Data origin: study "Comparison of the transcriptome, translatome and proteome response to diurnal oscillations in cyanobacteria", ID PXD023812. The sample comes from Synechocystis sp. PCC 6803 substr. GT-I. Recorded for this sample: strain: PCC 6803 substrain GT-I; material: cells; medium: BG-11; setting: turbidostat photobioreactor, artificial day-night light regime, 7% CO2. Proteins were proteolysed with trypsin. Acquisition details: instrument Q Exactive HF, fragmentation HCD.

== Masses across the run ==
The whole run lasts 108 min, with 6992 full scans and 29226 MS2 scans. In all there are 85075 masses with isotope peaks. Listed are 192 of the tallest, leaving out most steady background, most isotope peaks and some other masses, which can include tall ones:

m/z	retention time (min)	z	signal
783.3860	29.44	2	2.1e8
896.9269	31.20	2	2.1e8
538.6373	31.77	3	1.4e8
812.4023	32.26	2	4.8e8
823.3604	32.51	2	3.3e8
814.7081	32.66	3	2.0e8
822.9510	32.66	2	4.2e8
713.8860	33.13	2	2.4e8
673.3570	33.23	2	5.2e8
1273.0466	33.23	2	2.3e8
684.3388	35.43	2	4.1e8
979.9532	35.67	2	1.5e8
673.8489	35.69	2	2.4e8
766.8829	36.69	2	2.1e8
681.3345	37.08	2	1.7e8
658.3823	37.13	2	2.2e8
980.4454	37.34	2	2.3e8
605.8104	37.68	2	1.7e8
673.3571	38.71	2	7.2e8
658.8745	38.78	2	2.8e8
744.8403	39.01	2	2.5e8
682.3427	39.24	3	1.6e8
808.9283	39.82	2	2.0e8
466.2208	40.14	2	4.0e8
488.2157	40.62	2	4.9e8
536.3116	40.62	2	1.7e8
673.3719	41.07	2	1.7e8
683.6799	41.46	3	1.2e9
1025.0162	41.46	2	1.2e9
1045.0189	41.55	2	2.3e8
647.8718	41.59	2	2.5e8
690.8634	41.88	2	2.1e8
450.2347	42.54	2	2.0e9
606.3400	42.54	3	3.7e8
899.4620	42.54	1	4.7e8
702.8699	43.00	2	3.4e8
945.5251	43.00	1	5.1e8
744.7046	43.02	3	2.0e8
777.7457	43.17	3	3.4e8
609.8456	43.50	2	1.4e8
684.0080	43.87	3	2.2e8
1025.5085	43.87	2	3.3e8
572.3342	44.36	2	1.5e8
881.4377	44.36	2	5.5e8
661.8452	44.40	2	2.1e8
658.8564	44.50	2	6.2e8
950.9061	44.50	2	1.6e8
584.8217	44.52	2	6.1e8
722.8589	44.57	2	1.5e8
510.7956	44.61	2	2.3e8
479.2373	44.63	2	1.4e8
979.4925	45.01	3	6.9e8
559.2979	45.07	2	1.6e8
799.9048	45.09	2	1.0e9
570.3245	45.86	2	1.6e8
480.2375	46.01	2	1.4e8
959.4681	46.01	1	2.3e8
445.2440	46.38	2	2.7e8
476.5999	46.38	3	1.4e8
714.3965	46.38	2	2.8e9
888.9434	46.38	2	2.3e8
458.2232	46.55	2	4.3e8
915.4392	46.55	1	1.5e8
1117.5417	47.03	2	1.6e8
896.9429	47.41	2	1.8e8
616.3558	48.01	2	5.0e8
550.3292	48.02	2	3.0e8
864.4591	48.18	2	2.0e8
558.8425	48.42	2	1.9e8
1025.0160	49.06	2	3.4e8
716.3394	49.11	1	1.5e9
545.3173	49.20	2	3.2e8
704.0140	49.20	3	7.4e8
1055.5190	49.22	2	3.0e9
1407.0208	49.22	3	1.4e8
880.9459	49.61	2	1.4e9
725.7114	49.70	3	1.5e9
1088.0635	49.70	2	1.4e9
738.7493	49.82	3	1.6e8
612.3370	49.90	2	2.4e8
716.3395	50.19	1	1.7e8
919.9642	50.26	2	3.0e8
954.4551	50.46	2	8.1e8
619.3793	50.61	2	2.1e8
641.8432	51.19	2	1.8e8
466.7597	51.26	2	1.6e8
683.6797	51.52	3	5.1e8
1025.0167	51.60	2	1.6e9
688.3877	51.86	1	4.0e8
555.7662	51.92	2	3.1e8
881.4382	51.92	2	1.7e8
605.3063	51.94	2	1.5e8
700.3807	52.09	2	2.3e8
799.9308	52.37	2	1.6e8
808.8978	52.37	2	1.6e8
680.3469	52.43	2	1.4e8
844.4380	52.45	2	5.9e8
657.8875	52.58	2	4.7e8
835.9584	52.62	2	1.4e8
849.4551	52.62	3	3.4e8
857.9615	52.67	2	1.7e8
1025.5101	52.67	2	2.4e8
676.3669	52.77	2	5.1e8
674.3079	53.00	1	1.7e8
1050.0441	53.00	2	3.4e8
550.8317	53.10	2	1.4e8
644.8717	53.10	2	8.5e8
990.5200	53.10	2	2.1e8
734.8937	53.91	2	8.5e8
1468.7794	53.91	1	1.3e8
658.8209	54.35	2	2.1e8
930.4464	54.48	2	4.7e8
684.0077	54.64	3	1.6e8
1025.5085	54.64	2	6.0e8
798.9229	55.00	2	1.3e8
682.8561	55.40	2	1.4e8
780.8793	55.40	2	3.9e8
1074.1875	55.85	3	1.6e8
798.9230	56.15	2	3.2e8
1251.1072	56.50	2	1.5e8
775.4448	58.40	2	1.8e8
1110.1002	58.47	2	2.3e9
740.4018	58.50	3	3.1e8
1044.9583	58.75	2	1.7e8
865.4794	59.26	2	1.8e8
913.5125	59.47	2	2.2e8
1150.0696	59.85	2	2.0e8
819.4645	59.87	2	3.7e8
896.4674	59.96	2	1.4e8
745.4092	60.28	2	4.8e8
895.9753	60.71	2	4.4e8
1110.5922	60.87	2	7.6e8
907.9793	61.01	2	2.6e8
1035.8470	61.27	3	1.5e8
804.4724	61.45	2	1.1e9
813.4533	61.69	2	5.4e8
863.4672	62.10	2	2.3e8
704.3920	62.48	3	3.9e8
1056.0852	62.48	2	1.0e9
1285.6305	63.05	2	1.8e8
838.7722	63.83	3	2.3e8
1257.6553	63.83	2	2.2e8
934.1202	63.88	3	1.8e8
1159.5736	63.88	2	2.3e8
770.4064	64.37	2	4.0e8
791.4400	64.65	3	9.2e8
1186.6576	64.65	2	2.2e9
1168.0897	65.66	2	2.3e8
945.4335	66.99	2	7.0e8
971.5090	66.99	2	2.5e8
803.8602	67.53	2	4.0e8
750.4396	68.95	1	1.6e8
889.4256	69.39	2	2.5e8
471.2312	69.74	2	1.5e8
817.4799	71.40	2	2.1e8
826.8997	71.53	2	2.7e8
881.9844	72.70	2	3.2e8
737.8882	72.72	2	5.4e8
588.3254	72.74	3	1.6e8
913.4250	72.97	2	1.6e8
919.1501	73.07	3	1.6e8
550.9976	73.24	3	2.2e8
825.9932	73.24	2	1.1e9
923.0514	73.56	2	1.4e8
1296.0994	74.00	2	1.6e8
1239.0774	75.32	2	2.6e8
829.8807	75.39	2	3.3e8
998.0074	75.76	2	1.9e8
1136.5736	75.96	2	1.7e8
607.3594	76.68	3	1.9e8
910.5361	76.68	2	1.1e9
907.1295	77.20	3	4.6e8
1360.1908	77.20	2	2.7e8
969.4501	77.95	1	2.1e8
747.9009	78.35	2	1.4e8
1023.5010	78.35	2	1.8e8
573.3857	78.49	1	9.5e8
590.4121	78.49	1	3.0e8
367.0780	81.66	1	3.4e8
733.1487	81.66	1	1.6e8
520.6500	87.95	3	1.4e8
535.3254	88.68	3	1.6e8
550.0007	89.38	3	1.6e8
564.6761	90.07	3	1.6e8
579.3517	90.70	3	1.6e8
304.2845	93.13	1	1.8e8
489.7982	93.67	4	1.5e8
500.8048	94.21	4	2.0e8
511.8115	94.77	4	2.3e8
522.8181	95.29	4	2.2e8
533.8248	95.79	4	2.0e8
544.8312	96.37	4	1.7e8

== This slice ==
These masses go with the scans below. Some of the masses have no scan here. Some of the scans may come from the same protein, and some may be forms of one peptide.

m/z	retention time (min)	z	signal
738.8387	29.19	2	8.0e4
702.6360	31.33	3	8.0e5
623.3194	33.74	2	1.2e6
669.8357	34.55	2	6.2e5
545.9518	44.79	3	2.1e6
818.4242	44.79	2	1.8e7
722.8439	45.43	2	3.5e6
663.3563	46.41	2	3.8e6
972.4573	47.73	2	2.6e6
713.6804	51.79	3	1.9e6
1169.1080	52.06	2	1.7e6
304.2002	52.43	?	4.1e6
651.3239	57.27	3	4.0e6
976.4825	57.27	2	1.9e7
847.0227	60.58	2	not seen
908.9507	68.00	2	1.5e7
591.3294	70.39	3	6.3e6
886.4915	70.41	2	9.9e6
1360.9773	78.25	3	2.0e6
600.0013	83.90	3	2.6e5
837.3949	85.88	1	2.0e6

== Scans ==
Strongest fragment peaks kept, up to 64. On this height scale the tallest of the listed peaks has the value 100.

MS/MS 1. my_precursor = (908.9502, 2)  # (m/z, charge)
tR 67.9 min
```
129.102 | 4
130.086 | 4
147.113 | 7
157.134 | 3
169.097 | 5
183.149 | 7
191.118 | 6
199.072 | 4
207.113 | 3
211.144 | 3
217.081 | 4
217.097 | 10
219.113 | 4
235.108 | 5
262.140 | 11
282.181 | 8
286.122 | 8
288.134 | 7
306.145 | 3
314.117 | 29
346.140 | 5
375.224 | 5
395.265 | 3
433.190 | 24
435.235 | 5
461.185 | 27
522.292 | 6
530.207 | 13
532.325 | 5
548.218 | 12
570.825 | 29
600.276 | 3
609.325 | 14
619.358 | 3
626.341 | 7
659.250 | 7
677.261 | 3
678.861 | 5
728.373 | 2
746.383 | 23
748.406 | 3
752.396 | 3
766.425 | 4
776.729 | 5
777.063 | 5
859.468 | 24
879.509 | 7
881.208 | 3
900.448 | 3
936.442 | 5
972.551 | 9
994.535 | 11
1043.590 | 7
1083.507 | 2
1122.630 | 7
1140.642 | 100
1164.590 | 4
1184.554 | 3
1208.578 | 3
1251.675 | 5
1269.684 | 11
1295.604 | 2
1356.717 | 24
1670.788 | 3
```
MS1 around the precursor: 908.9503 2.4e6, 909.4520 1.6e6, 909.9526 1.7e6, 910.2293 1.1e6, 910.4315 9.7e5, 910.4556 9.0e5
Labelled peaks: {"147.113": "y1 +K", "262.140": "y2 +D", "375.224": "y3 +L", "522.292": "y4 +F", "609.325": "y5 +S", "746.383": "y6 +H", "859.468": "y7 +L", "972.551": "y8 +I", "1043.590": "y9 +A", "1140.642": "y10 +P", "570.825": "y10^2", "1269.684": "y11 +E", "1356.717": "y12 +S", "678.861": "y12^2", "752.396": "y13^2 +F", "314.117": "b3 +[Gln->pyro-Glu]-QMA", "461.185": "b4 +F", "548.218": "b5 +S", "677.261": "b6 +E", "1208.578": "b11", "1295.604": "b12 +S", "1670.788": "b15 +FLD", "129.102": "y1-H2O", "130.086": "y1-NH3", "728.373": "y6-H2O", "1122.630": "y10-H2O", "1251.675": "y11-H2O", "626.341": "y11-H2O^2", "530.207": "b5-H2O", "659.250": "b6-H2O", "286.122": "a3", "433.190": "a4", "169.097": "int PA", "191.118": "int AF-CO", "199.072": "int SE-H2O", "207.113": "int FS-CO", "217.081": "int SE", "217.097": "int FS-H2O", "219.113": "int AF", "235.108": "int FS", "282.181": "int PAI", "288.134": "int AFS-H2O", "306.145": "int AFS", "395.265": "int PAIL", "532.325": "int PAILH", "619.358": "int PAILHS"}
Peptide matches:
1. [Gln->pyro-Glu]-QMAFSEPAILHSFLDK	secure, 99%

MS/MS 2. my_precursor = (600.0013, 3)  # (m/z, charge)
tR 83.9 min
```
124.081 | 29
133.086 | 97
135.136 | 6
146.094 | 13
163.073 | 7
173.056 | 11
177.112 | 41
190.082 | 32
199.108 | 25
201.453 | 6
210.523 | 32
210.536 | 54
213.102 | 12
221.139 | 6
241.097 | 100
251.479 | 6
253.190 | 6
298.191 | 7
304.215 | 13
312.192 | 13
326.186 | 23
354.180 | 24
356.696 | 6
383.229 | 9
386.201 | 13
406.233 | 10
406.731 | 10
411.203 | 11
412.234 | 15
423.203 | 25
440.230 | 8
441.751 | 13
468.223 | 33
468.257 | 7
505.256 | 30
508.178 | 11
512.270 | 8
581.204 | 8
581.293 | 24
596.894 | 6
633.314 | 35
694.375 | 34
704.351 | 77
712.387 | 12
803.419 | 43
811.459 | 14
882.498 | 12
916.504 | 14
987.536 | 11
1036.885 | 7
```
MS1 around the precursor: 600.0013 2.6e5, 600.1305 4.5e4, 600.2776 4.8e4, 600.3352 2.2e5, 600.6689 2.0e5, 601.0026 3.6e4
Labelled peaks: {"505.256": "y4", "633.314": "y5 +Q", "704.351": "y6 +A", "803.419": "y7 +V", "916.504": "y8 +I", "987.536": "y9 +A", "199.108": "b2 +[Delta:H(2)C(2)]-TA", "312.192": "b3 +I", "383.229": "b4 +A", "512.270": "b5 +E", "712.387": "b7 +SL", "811.459": "b8 +V", "882.498": "b9 +A", "581.293": "b6-H2O", "694.375": "b7-H2O"}
Peptide matches:
1. [Delta:H(2)C(2)]-TAIAESLVAIVAQGLC[Carbamidomethyl]R	uncertain, 55%
2. another sequence or form	uncertain, 45%

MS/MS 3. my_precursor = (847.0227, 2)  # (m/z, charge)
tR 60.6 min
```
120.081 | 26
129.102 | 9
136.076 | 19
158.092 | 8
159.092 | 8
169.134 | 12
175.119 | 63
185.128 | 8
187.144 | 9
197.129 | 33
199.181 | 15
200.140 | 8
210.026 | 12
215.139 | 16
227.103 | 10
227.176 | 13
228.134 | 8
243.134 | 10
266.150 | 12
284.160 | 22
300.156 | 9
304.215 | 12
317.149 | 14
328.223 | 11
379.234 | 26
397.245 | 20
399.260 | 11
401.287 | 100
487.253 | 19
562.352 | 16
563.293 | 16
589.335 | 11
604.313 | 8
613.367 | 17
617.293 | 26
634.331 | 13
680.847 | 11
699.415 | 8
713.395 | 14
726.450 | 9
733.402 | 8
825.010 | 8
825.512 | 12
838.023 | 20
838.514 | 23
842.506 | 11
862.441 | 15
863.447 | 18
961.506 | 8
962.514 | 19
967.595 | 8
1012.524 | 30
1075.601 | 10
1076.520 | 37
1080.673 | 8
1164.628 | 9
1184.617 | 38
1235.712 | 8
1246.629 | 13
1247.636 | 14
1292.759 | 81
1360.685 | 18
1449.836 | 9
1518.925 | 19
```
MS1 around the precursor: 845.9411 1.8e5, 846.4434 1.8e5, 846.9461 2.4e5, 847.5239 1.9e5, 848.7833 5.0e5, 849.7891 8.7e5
Labelled peaks: {"175.119": "y1 +R", "401.287": "y3 +IL", "613.367": "y5 +PD", "726.450": "y6 +L", "562.352": "y9^2 +QLR", "227.176": "b2 +IL", "328.223": "b3 +T", "967.595": "b8", "1080.673": "b9 +L", "1292.759": "b11 +PD", "1518.925": "b13 +IL", "158.092": "y1-NH3", "1235.712": "y10-NH3", "1449.836": "y12-NH3", "199.181": "a2", "838.023": "precursor-H2O^2", "838.514": "precursor-NH3^2"}
Peptide matches:
1. ILTLEQLRLPDILR	secure, 99%

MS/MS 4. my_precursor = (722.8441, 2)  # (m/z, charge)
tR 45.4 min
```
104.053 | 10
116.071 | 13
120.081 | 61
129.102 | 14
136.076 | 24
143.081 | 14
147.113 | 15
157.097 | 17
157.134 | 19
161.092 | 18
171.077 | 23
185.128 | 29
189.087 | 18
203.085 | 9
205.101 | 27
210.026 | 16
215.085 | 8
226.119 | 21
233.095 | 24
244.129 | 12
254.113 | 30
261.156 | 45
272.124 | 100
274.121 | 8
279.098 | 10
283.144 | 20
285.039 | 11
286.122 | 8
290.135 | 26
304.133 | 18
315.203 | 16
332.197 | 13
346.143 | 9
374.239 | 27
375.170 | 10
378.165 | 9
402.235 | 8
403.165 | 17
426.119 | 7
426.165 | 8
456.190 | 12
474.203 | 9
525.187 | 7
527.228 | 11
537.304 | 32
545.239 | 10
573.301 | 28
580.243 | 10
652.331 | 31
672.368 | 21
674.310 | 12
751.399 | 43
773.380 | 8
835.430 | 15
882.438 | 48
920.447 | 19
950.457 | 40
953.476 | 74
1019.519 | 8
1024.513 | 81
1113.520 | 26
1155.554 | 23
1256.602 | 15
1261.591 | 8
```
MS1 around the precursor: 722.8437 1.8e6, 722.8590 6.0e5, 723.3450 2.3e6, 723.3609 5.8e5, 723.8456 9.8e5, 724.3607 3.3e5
Labelled peaks: {"147.113": "y1 +K", "261.156": "y2 +N", "374.239": "y3 +I", "537.304": "y4 +Y", "652.331": "y5 +D", "751.399": "y6 +V", "882.438": "y7 +M", "953.476": "y8 +A", "1024.513": "y9 +A", "1155.554": "y10 +M", "1256.602": "y11 +T", "189.087": "b2 +ST", "290.135": "b3 +T", "129.102": "y1-H2O", "244.129": "y2-NH3", "171.077": "b2-H2O", "272.124": "b3-H2O", "403.165": "b4-H2O", "474.203": "b5-H2O", "545.239": "b6-H2O", "161.092": "a2", "143.081": "int AA", "203.085": "int MA", "205.101": "int TM-CO", "215.085": "int TM-H2O", "233.095": "int TM", "274.121": "int MAA", "279.098": "int DY", "286.122": "int TMA-H2O", "304.133": "int TMA", "346.143": "int MVD", "375.170": "int TMAA", "378.165": "int VDY", "104.053": "immonium M", "136.076": "immonium Y"}
Peptide matches:
1. STTMAAMVDYINK	secure, 99%
Probably mixed in: LAFYDYVGNSPAK, 2+, precursor 722.86. Ions: b2 185.128, y3 315.203, b3 332.197, y4 402.235, y6 573.301, y7 672.368, y8 835.430, y9 950.457, y10 1113.520

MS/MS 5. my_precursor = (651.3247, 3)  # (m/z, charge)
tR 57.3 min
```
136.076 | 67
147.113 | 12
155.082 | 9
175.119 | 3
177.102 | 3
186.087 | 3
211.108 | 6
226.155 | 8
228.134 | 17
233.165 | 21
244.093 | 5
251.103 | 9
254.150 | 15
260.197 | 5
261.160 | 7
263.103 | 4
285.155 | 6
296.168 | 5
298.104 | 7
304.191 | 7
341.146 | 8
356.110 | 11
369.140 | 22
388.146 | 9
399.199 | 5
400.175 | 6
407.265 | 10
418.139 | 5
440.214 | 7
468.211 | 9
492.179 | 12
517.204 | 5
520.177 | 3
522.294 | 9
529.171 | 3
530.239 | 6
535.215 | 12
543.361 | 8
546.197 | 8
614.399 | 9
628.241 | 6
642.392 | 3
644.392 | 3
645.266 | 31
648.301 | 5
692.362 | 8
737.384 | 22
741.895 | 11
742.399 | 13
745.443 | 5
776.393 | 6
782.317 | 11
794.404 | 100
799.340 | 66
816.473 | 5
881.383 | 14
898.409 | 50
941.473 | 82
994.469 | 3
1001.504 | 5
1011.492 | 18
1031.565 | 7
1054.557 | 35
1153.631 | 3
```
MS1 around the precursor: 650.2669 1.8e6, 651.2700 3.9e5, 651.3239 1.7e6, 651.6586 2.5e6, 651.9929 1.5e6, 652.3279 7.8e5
Labelled peaks: {"147.113": "y1 +K", "260.197": "y2 +I", "407.265": "y3 +F", "522.294": "y4 +D", "737.384": "y6 +SQ", "794.404": "y7 +G", "941.473": "y8 +F", "1054.557": "y9 +L", "1153.631": "y10 +V", "228.134": "b2 +VQ", "285.155": "b3 +G", "399.199": "b4 +N", "530.239": "b5 +M", "645.266": "b6 +D", "799.340": "b8 +PG", "898.409": "b9 +V", "1011.492": "b10 +L", "776.393": "y7-H2O", "211.108": "b2-NH3", "628.241": "b6-NH3", "782.317": "b8-NH3", "881.383": "b9-NH3", "994.469": "b10-NH3", "155.082": "int PG", "186.087": "int QG", "233.165": "int LF-CO", "244.093": "int QD", "254.150": "int PGV", "261.160": "int LF", "263.103": "int DF", "388.146": "int GSQD", "418.139": "int GNMD"}
Peptide matches:
1. VQGNMDPGVLFGSQDFIK	secure, 99%

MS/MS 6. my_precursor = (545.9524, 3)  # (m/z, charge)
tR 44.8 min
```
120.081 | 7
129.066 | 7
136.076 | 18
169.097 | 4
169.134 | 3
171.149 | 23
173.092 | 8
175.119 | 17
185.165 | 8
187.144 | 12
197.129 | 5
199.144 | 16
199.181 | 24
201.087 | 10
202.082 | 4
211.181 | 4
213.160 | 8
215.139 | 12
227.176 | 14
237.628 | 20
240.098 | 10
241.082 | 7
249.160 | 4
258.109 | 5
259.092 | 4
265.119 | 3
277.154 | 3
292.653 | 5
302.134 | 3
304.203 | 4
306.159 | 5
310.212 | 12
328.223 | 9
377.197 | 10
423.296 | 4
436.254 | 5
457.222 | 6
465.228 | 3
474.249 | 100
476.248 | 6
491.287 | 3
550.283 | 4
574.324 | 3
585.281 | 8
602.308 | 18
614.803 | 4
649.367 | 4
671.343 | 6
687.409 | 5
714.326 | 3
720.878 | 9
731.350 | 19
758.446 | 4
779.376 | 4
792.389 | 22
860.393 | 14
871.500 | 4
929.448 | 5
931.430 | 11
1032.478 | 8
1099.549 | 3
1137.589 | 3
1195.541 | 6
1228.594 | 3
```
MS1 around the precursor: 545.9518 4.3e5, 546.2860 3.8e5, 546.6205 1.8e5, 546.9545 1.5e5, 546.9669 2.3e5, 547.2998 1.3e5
Labelled peaks: {"175.119": "y1 +R", "306.159": "y2 +M", "377.197": "y3 +A", "474.249": "y4 +P", "237.628": "y4^2", "602.308": "y5 +Q", "731.350": "y6 +E", "860.393": "y7 +E", "931.430": "y8 +A", "1032.478": "y9 +T", "1195.541": "y10 +Y", "227.176": "b2 +IL", "328.223": "b3 +T", "457.222": "y4-NH3", "585.281": "y5-NH3", "714.326": "y6-NH3", "310.212": "b3-H2O", "423.296": "b4-H2O", "687.409": "b6-H2O", "758.446": "b7-H2O", "199.181": "a2", "169.097": "int PA", "173.092": "int TA", "187.144": "int LT-CO", "197.129": "int LT-H2O", "201.087": "int AE", "215.139": "int LT", "240.098": "int EQ-H2O", "241.082": "int EE-H2O", "249.160": "int LY-CO", "258.109": "int EQ", "259.092": "int EE", "265.119": "int YT", "277.154": "int LY", "302.134": "int TAE", "491.287": "int LTLY", "136.076": "immonium Y"}
Peptide matches:
1. ILTLYTAEEQPAMR	secure, 99%

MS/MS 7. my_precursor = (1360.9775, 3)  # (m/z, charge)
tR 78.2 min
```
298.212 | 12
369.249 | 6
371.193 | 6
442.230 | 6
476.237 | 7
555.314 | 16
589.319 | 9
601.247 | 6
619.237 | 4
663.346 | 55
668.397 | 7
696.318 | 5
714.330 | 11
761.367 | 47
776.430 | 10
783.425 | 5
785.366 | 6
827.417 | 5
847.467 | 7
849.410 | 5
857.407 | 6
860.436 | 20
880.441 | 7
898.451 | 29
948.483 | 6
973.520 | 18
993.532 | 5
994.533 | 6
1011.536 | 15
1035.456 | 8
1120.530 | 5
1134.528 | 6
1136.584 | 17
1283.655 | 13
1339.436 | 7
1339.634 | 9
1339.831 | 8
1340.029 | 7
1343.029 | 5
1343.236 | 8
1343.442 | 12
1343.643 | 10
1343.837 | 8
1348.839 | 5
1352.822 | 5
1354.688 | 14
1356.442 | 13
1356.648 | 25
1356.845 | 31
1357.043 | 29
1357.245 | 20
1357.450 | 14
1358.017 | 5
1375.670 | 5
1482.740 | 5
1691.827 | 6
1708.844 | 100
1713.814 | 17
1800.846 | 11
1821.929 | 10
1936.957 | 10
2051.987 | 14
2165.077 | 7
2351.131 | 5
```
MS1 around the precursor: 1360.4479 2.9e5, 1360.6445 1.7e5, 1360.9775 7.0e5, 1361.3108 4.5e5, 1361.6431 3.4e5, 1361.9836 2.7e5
Labelled peaks: {"663.346": "y5", "776.430": "y6 +L", "847.467": "y7 +A", "994.533": "y8 +F", "1713.814": "y14", "857.407": "y14^2", "1800.846": "y15 +S", "1035.456": "b9", "1134.528": "b10 +V", "1375.670": "b12 +QL", "1356.648": "y11-NH3", "1691.827": "y30-H2O^2"}
Peptide matches:
1. YQIDC[Carbamidomethyl]GAQVVQLFDSWAGQLSPQDYDTFALPYQQK at M+1	probable, 90%

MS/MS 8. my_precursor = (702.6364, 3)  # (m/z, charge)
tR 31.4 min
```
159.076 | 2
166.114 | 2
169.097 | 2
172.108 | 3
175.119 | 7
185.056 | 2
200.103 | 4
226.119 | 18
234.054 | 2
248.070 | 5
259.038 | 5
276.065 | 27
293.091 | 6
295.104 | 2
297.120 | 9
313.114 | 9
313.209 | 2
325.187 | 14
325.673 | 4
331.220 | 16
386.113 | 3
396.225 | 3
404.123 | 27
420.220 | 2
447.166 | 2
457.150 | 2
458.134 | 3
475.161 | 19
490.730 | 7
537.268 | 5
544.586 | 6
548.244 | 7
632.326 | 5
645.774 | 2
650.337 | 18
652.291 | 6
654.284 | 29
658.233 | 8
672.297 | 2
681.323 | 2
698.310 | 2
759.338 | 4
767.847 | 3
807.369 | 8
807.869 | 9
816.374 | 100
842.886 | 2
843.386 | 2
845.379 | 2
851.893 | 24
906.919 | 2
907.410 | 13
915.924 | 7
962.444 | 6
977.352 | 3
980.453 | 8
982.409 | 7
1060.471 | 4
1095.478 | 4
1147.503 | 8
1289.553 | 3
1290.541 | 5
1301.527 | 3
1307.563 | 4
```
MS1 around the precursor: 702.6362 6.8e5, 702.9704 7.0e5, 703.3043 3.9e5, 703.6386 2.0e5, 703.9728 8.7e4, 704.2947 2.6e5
Labelled peaks: {"175.119": "y1 +R", "331.220": "y2 +R", "166.114": "y2^2", "650.337": "y5 +GFD", "325.673": "y5^2", "980.453": "y9", "490.730": "y9^2", "1095.478": "y10 +D", "548.244": "y10^2", "1307.563": "y12 +PD", "654.284": "y12^2", "767.847": "y14^2 +QV", "816.374": "y15^2 +P", "851.893": "y16^2 +A", "915.924": "y17^2 +Q", "276.065": "b2 +DC[Carbamidomethyl]", "404.123": "b3 +Q", "475.161": "b4 +A", "313.209": "y2-H2O", "632.326": "y5-H2O", "962.444": "y9-H2O", "1289.553": "y12-H2O", "1290.541": "y12-NH3", "645.774": "y12-NH3^2", "759.338": "y14-NH3^2", "807.369": "y15-H2O^2", "842.886": "y16-H2O^2", "843.386": "y16-NH3^2", "906.919": "y17-H2O^2", "907.410": "y17-NH3^2", "386.113": "b3-H2O", "457.150": "b4-H2O", "458.134": "b4-NH3", "248.070": "a2", "447.166": "a4", "159.076": "int GT", "169.097": "int AP", "172.108": "int QA-CO", "200.103": "int QA", "226.119": "int PQ", "325.187": "int PQV", "396.225": "int APQV", "537.268": "int PQVPD", "652.291": "int PQVPDD", "807.869": "y15-H2O^2 iso1"}
Peptide matches:
1. DC[Carbamidomethyl]QAPQVPDDGTGN[Deamidated]GFDRR	secure, 98%

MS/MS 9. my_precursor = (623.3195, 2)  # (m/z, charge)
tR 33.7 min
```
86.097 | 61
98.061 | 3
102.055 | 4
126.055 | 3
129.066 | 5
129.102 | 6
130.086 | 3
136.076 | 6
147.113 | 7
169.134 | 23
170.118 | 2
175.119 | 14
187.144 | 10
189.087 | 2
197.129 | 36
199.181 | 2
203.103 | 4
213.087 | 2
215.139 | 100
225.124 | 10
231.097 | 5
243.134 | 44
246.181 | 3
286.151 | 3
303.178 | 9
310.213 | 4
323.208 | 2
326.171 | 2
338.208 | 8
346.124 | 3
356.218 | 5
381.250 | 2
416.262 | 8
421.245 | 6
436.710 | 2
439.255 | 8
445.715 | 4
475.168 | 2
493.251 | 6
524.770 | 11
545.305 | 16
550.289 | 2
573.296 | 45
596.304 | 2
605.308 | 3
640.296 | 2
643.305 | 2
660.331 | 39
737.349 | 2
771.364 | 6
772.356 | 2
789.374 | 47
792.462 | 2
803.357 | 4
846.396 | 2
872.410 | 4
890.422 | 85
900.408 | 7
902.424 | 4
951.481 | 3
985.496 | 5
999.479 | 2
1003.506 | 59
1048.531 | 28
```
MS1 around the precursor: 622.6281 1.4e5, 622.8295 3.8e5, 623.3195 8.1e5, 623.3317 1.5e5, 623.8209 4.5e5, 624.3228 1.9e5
Labelled peaks: {"175.119": "y1 +R", "303.178": "y2 +Q", "416.262": "y3 +I", "545.305": "y4 +E", "660.331": "y5 +D", "789.374": "y6 +E", "890.422": "y7 +T", "445.715": "y7^2", "1003.506": "y8 +L", "243.134": "b2 +EI", "356.218": "b3 +L", "286.151": "y2-NH3", "643.305": "y5-NH3", "771.364": "y6-H2O", "872.410": "y7-H2O", "436.710": "y7-H2O^2", "985.496": "y8-H2O", "493.251": "y8-H2O^2", "550.289": "y9-NH3^2", "225.124": "b2-H2O", "338.208": "b3-H2O", "439.255": "b4-H2O", "102.055": "a1", "215.139": "a2", "203.103": "int TE-CO", "213.087": "int TE-H2O", "231.097": "int TE", "346.124": "int TED", "475.168": "int TEDE", "86.097": "immonium L/I"}
Peptide matches:
1. EILTEDEIQR	secure, 99%

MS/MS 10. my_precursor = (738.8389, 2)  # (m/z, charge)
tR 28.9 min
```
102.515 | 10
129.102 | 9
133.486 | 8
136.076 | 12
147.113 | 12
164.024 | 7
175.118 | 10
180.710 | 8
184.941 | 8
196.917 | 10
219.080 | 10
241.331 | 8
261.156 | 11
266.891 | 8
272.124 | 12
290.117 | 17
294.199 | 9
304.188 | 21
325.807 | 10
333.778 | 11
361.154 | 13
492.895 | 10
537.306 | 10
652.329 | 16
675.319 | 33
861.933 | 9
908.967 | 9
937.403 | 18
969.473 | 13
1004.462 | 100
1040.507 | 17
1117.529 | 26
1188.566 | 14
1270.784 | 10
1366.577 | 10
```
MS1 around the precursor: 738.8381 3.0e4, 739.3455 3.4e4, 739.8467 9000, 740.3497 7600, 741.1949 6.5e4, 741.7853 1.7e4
Compared with scan 4, this peptide measures about 31.99 Da heavier. Shared peaks include scan 4's y1, y2, y4 and y5.
Labelled peaks: {"147.113": "y1 +K", "261.156": "y2 +N", "537.306": "y4 +YI", "652.329": "y5 +D", "969.473": "y8 +AM[Oxidation]V", "1040.507": "y9 +A", "129.102": "y1-H2O", "272.124": "b3-H2O", "136.076": "immonium Y"}
Peptide matches:
1. STTM[Oxidation]AAM[Oxidation]VDYINK	secure, 99%

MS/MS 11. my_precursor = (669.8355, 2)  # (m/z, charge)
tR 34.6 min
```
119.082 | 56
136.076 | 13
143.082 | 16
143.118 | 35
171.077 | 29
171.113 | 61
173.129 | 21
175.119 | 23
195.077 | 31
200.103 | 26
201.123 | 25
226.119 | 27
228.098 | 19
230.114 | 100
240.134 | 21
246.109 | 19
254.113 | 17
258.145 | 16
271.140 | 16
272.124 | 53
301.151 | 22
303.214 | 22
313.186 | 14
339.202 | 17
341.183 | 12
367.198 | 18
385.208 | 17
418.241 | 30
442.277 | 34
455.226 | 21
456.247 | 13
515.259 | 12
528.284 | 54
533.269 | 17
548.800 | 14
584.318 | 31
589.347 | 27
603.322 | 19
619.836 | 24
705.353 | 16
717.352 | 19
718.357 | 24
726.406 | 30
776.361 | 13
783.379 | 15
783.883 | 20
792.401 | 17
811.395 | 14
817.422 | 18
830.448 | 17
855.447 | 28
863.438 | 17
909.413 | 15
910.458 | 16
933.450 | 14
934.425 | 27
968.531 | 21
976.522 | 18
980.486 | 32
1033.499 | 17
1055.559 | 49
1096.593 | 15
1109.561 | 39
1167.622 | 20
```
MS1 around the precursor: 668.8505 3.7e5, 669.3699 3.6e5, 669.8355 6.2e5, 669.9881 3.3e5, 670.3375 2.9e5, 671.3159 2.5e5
Labelled peaks: {"455.226": "y4", "811.395": "y7 +DQL", "910.458": "y8 +V", "1109.561": "y10 +AQ", "230.114": "b2 +TQ", "301.151": "b3 +A", "528.284": "b5 +QV", "603.322": "b11^2"}
Peptide matches:
1. TQAQVDQLHALD	secure, 99%

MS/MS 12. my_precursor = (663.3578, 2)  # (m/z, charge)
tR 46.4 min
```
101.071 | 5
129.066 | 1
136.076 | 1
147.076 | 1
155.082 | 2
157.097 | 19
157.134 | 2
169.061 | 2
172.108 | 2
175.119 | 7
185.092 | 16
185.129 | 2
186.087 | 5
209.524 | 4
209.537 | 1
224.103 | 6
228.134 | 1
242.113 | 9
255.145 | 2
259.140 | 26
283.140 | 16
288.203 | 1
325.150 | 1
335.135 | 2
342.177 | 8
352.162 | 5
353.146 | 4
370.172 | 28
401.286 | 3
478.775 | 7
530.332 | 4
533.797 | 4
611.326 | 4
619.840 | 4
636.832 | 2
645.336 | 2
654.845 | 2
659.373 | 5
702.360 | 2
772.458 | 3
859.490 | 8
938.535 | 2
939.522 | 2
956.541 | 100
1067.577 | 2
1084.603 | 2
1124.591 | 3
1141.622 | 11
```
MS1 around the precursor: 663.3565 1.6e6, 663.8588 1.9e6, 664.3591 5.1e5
Labelled peaks: {"175.119": "y1 +R", "288.203": "y2 +I", "401.286": "y3 +L", "530.332": "y4 +E", "659.373": "y5 +E", "772.458": "y6 +L", "859.490": "y7 +S", "956.541": "y8 +P", "478.775": "y8^2", "1084.603": "y9 +Q", "1141.622": "y10 +G", "619.840": "y11^2 +P", "185.092": "b2 +SP", "242.113": "b3 +G", "370.172": "b4 +Q", "938.535": "y8-H2O", "939.522": "y8-NH3", "1067.577": "y9-NH3", "533.797": "y9-H2O^2", "1124.591": "y10-NH3", "611.326": "y11-NH3^2", "224.103": "b3-H2O", "352.162": "b4-H2O", "353.146": "b4-NH3", "157.097": "a2", "342.177": "a4", "654.845": "precursor-NH3^2", "155.082": "int PG", "186.087": "int GQ", "283.140": "int PGQ", "101.071": "immonium Q"}
Peptide matches:
1. SPGQPSLEELIR	secure, 99%

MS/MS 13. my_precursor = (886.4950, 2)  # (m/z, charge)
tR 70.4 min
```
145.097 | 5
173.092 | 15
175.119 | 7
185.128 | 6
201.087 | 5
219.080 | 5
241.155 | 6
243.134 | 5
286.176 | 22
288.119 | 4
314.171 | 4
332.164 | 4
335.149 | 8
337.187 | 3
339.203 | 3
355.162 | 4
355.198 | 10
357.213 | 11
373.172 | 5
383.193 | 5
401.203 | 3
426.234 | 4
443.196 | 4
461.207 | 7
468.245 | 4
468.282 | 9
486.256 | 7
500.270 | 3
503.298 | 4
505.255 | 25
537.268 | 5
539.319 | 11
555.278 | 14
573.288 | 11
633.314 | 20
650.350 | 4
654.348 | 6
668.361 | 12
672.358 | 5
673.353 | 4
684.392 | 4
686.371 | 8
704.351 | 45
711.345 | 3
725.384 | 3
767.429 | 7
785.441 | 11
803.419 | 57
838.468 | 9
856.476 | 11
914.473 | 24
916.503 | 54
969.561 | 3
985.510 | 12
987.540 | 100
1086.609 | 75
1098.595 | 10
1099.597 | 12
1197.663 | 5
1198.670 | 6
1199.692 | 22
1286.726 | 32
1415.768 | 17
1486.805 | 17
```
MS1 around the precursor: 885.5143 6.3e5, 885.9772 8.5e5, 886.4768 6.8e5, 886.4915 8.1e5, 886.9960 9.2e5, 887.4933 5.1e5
Labelled peaks: {"175.119": "y1 +R", "335.149": "y2 +C[Carbamidomethyl]", "505.255": "y4 +GL", "633.314": "y5 +Q", "704.351": "y6 +A", "803.419": "y7 +V", "916.503": "y8 +I", "987.540": "y9 +A", "1086.609": "y10 +V", "1199.692": "y11 +L", "1286.726": "y12 +S", "1415.768": "y13 +E", "1486.805": "y14 +A", "173.092": "b2 +TA", "286.176": "b3 +I", "357.213": "b4 +A", "486.256": "b5 +E", "573.288": "b6 +S", "686.371": "b7 +L", "785.441": "b8 +V", "856.476": "b9 +A", "969.561": "b10 +I", "339.203": "b4-H2O", "468.245": "b5-H2O", "555.278": "b6-H2O", "668.361": "b7-H2O", "767.429": "b8-H2O", "838.468": "b9-H2O", "145.097": "a2", "185.128": "int AI", "201.087": "int AE", "288.119": "int AES", "314.171": "int IAE", "401.203": "int IAES"}
Peptide matches:
1. TAIAESLVAIVAQGLC[Carbamidomethyl]R	probable, 90%

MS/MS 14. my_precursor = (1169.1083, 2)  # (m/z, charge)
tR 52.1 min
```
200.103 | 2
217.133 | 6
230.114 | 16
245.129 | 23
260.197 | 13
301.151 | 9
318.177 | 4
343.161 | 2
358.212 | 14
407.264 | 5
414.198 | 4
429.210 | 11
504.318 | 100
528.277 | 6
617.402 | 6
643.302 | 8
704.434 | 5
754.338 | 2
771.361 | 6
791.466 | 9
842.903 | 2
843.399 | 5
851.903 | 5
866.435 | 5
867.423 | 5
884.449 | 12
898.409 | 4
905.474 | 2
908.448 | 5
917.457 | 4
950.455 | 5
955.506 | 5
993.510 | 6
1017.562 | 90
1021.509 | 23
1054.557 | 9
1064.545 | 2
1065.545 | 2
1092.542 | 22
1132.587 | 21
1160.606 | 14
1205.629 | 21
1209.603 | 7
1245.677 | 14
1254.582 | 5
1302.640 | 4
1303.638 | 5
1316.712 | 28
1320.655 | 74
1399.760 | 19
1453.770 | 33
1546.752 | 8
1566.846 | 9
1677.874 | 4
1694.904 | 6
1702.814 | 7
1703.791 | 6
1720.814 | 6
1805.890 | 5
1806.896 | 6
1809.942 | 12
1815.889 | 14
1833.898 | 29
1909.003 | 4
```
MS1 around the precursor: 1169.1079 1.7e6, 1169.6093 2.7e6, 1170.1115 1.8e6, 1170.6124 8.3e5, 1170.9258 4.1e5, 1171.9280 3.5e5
Compared with scan 11, this peptide measures about 998.55 Da heavier. Shared peaks include scan 11's b2, b3 and b5. Moved by the same mass: that scan's y4 to 1453.770 (y13 here), y7 to 1809.942 (y16 here), y8 to 1909.003 (y17 here).
Labelled peaks: {"260.197": "y2 +IK", "407.264": "y3 +F", "504.318": "y4 +P", "617.402": "y5 +L", "704.434": "y6 +S", "791.466": "y7 +S", "1017.562": "y9 +PE", "1132.587": "y10 +D", "1245.677": "y11 +L", "1316.712": "y12 +A", "1453.770": "y13 +H", "1566.846": "y14 +L", "1694.904": "y15 +Q", "1809.942": "y16 +D", "905.474": "y16^2", "1909.003": "y17 +V", "1054.557": "y19^2 +AQ", "230.114": "b2 +TQ", "301.151": "b3 +A", "429.210": "b4 +Q", "528.277": "b5 +V", "643.302": "b6 +D", "771.361": "b7 +Q", "884.449": "b8 +L", "1021.509": "b9 +H", "1092.542": "b10 +A", "1205.629": "b11 +L", "1320.655": "b12 +D", "1546.752": "b14 +PE", "1720.814": "b16 +SS", "1833.898": "b17 +L", "917.457": "b17^2", "1677.874": "y15-NH3", "754.338": "b7-NH3", "866.435": "b8-H2O", "867.423": "b8-NH3", "1302.640": "b12-H2O", "1303.638": "b12-NH3", "1702.814": "b16-H2O", "1703.791": "b16-NH3", "851.903": "b16-H2O^2", "1815.889": "b17-H2O", "908.448": "b17-H2O^2", "993.510": "a9", "1064.545": "a10", "200.103": "int QA", "217.133": "int PF-CO", "245.129": "int PF", "343.161": "int QVD", "358.212": "int LPF", "414.198": "int AQVD", "1065.545": "a10 iso1"}
Peptide matches:
1. TQAQVDQLHALDPESSLPFIK	secure, 99%

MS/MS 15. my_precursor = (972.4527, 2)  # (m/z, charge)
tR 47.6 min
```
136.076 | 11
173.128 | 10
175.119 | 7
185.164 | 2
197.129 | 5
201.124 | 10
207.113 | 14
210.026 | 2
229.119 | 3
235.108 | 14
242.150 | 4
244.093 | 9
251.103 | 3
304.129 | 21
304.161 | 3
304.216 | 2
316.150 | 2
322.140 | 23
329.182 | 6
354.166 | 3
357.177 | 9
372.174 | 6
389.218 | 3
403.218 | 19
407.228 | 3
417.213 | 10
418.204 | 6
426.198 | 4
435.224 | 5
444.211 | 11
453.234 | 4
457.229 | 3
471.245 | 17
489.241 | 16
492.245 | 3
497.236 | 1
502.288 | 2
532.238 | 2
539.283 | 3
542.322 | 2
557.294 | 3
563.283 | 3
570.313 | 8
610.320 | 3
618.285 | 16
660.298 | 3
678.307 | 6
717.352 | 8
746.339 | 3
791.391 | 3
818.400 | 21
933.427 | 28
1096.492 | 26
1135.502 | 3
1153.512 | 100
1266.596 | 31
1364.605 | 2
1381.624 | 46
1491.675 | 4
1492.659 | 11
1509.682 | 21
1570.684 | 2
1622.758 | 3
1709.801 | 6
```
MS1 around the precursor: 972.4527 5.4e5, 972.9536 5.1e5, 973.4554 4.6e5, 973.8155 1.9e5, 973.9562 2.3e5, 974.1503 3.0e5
Labelled peaks: {"175.119": "y1 +R", "304.161": "y2 +E", "418.204": "y3 +N", "489.241": "y4 +A", "618.285": "y5 +E", "717.352": "y6 +V", "818.400": "y7 +T", "933.427": "y8 +D", "1096.492": "y9 +Y", "1153.512": "y10 +G", "1266.596": "y11 +L", "1381.624": "y12 +D", "1509.682": "y13 +Q", "1622.758": "y14 +L", "1709.801": "y15 +S", "235.108": "b2 +AY", "322.140": "b3 +S", "435.224": "b4 +L", "563.283": "b5 +Q", "678.307": "b6 +D", "791.391": "b7 +L", "1135.502": "y10-H2O", "1364.605": "y12-NH3", "1491.675": "y13-H2O", "1492.659": "y13-NH3", "746.339": "y13-H2O^2", "304.129": "b3-H2O", "417.213": "b4-H2O", "660.298": "b6-H2O", "207.113": "a2", "407.228": "a4", "173.128": "int SL-CO", "201.124": "int SL", "229.119": "int DL", "242.150": "int LQ", "244.093": "int QD", "251.103": "int YS", "316.150": "int DTV", "329.182": "int SLQ", "357.177": "int LQD", "444.211": "int SLQD", "492.245": "int YSLQ", "136.076": "immonium Y"}
Peptide matches:
1. AYSLQDLGYDTVEANER	secure, 99%

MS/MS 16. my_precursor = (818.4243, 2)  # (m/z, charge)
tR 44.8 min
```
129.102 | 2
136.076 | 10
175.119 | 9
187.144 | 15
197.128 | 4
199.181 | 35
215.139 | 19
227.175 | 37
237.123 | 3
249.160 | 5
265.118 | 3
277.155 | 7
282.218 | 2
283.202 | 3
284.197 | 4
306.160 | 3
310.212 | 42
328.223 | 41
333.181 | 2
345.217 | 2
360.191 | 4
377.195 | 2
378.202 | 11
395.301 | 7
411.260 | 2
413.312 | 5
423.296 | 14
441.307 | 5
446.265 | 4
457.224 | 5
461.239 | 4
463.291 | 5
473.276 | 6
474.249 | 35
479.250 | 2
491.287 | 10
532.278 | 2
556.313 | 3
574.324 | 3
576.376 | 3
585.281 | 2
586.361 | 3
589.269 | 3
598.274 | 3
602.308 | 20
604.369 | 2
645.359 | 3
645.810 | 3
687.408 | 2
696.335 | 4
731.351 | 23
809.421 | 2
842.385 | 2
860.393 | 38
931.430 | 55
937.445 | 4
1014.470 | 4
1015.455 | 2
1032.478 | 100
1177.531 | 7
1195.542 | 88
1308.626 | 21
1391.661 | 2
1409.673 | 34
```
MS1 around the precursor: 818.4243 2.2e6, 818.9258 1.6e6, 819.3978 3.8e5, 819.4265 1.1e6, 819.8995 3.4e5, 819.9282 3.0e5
Same neutral mass as scan 6, in a different charge state and at about the same time. The peaks in common include scan 6's y3, y4, y5, y6, y7, y8, y9 and y10.
Labelled peaks: {"175.119": "y1 +R", "306.160": "y2 +M", "377.195": "y3 +A", "474.249": "y4 +P", "602.308": "y5 +Q", "731.351": "y6 +E", "860.393": "y7 +E", "931.430": "y8 +A", "1032.478": "y9 +T", "1195.542": "y10 +Y", "598.274": "y10^2", "1308.626": "y11 +L", "1409.673": "y12 +T", "227.175": "b2 +IL", "328.223": "b3 +T", "441.307": "b4 +L", "604.369": "b5 +Y", "457.224": "y4-NH3", "585.281": "y5-NH3", "842.385": "y7-H2O", "1014.470": "y9-H2O", "1015.455": "y9-NH3", "1177.531": "y10-H2O", "589.269": "y10-H2O^2", "645.810": "y11-H2O^2", "1391.661": "y12-H2O", "696.335": "y12-H2O^2", "310.212": "b3-H2O", "423.296": "b4-H2O", "586.361": "b5-H2O", "687.408": "b6-H2O", "199.181": "a2", "413.312": "a4", "576.376": "a5", "809.421": "precursor-H2O^2", "187.144": "int LT-CO", "197.128": "int LT-H2O", "215.139": "int LT", "237.123": "int YT-CO", "249.160": "int LY-CO", "265.118": "int YT", "277.155": "int LY", "360.191": "int TLY-H2O", "378.202": "int TLY", "479.250": "int TLYT", "491.287": "int LTLY", "136.076": "immonium Y"}
Peptide matches:
1. ILTLYTAEEQPAMR	secure, 99%

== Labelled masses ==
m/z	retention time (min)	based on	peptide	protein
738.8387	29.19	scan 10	STTM[Oxidation]AAM[Oxidation]VDYINK	pilT
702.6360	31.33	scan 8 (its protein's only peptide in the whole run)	DC[Carbamidomethyl]QAPQVPDDGTGN[Deamidated]GFDRR	Slr0816 protein (P74049) (rests on one peptide)
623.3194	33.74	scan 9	EILTEDEIQR	pilT
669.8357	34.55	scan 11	TQAQVDQLHALD	hemE
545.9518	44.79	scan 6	ILTLYTAEEQPAMR	pilT
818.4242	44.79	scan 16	ILTLYTAEEQPAMR	pilT
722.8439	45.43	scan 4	STTMAAMVDYINK	pilT
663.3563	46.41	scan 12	SPGQPSLEELIR	pilT
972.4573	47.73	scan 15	AYSLQDLGYDTVEANER	ribBA
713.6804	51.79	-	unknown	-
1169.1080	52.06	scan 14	TQAQVDQLHALDPESSLPFIK	hemE
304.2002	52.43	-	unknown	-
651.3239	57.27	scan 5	VQGNMDPGVLFGSQDFIK	hemE
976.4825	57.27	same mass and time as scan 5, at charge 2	VQGNMDPGVLFGSQDFIK	hemE
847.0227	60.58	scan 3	ILTLEQLRLPDILR	pilT
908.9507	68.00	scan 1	[Gln->pyro-Glu]-QMAFSEPAILHSFLDK	hemE
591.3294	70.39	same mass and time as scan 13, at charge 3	TAIAESLVAIVAQGLC[Carbamidomethyl]R	pilT
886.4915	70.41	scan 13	TAIAESLVAIVAQGLC[Carbamidomethyl]R	pilT
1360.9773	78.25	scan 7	YQIDC[Carbamidomethyl]GAQVVQLFDSWAGQLSPQDYDTFALPYQQK at M+1	hemE
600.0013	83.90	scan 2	[Delta:H(2)C(2)]-TAIAESLVAIVAQGLC[Carbamidomethyl]R (uncertain)	pilT, if the peptide is right
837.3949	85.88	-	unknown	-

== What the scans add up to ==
- Scans 1, 5, 7, 11 and 14: 5 peptides of Uroporphyrinogen decarboxylase (hemE, P54224). These scans cover residues 106-126, 170-185, 196-230 and 287-304 of its 350 residues.
- Scans 3, 4, 6, 9, 10, 12, 13 and 16: 6 peptides of Twitching mobility protein (pilT, P74349). These scans cover residues 74-85, 130-139, 179-192, 213-225 and 316-346 of its 428 residues. Scan 2 may belong here too.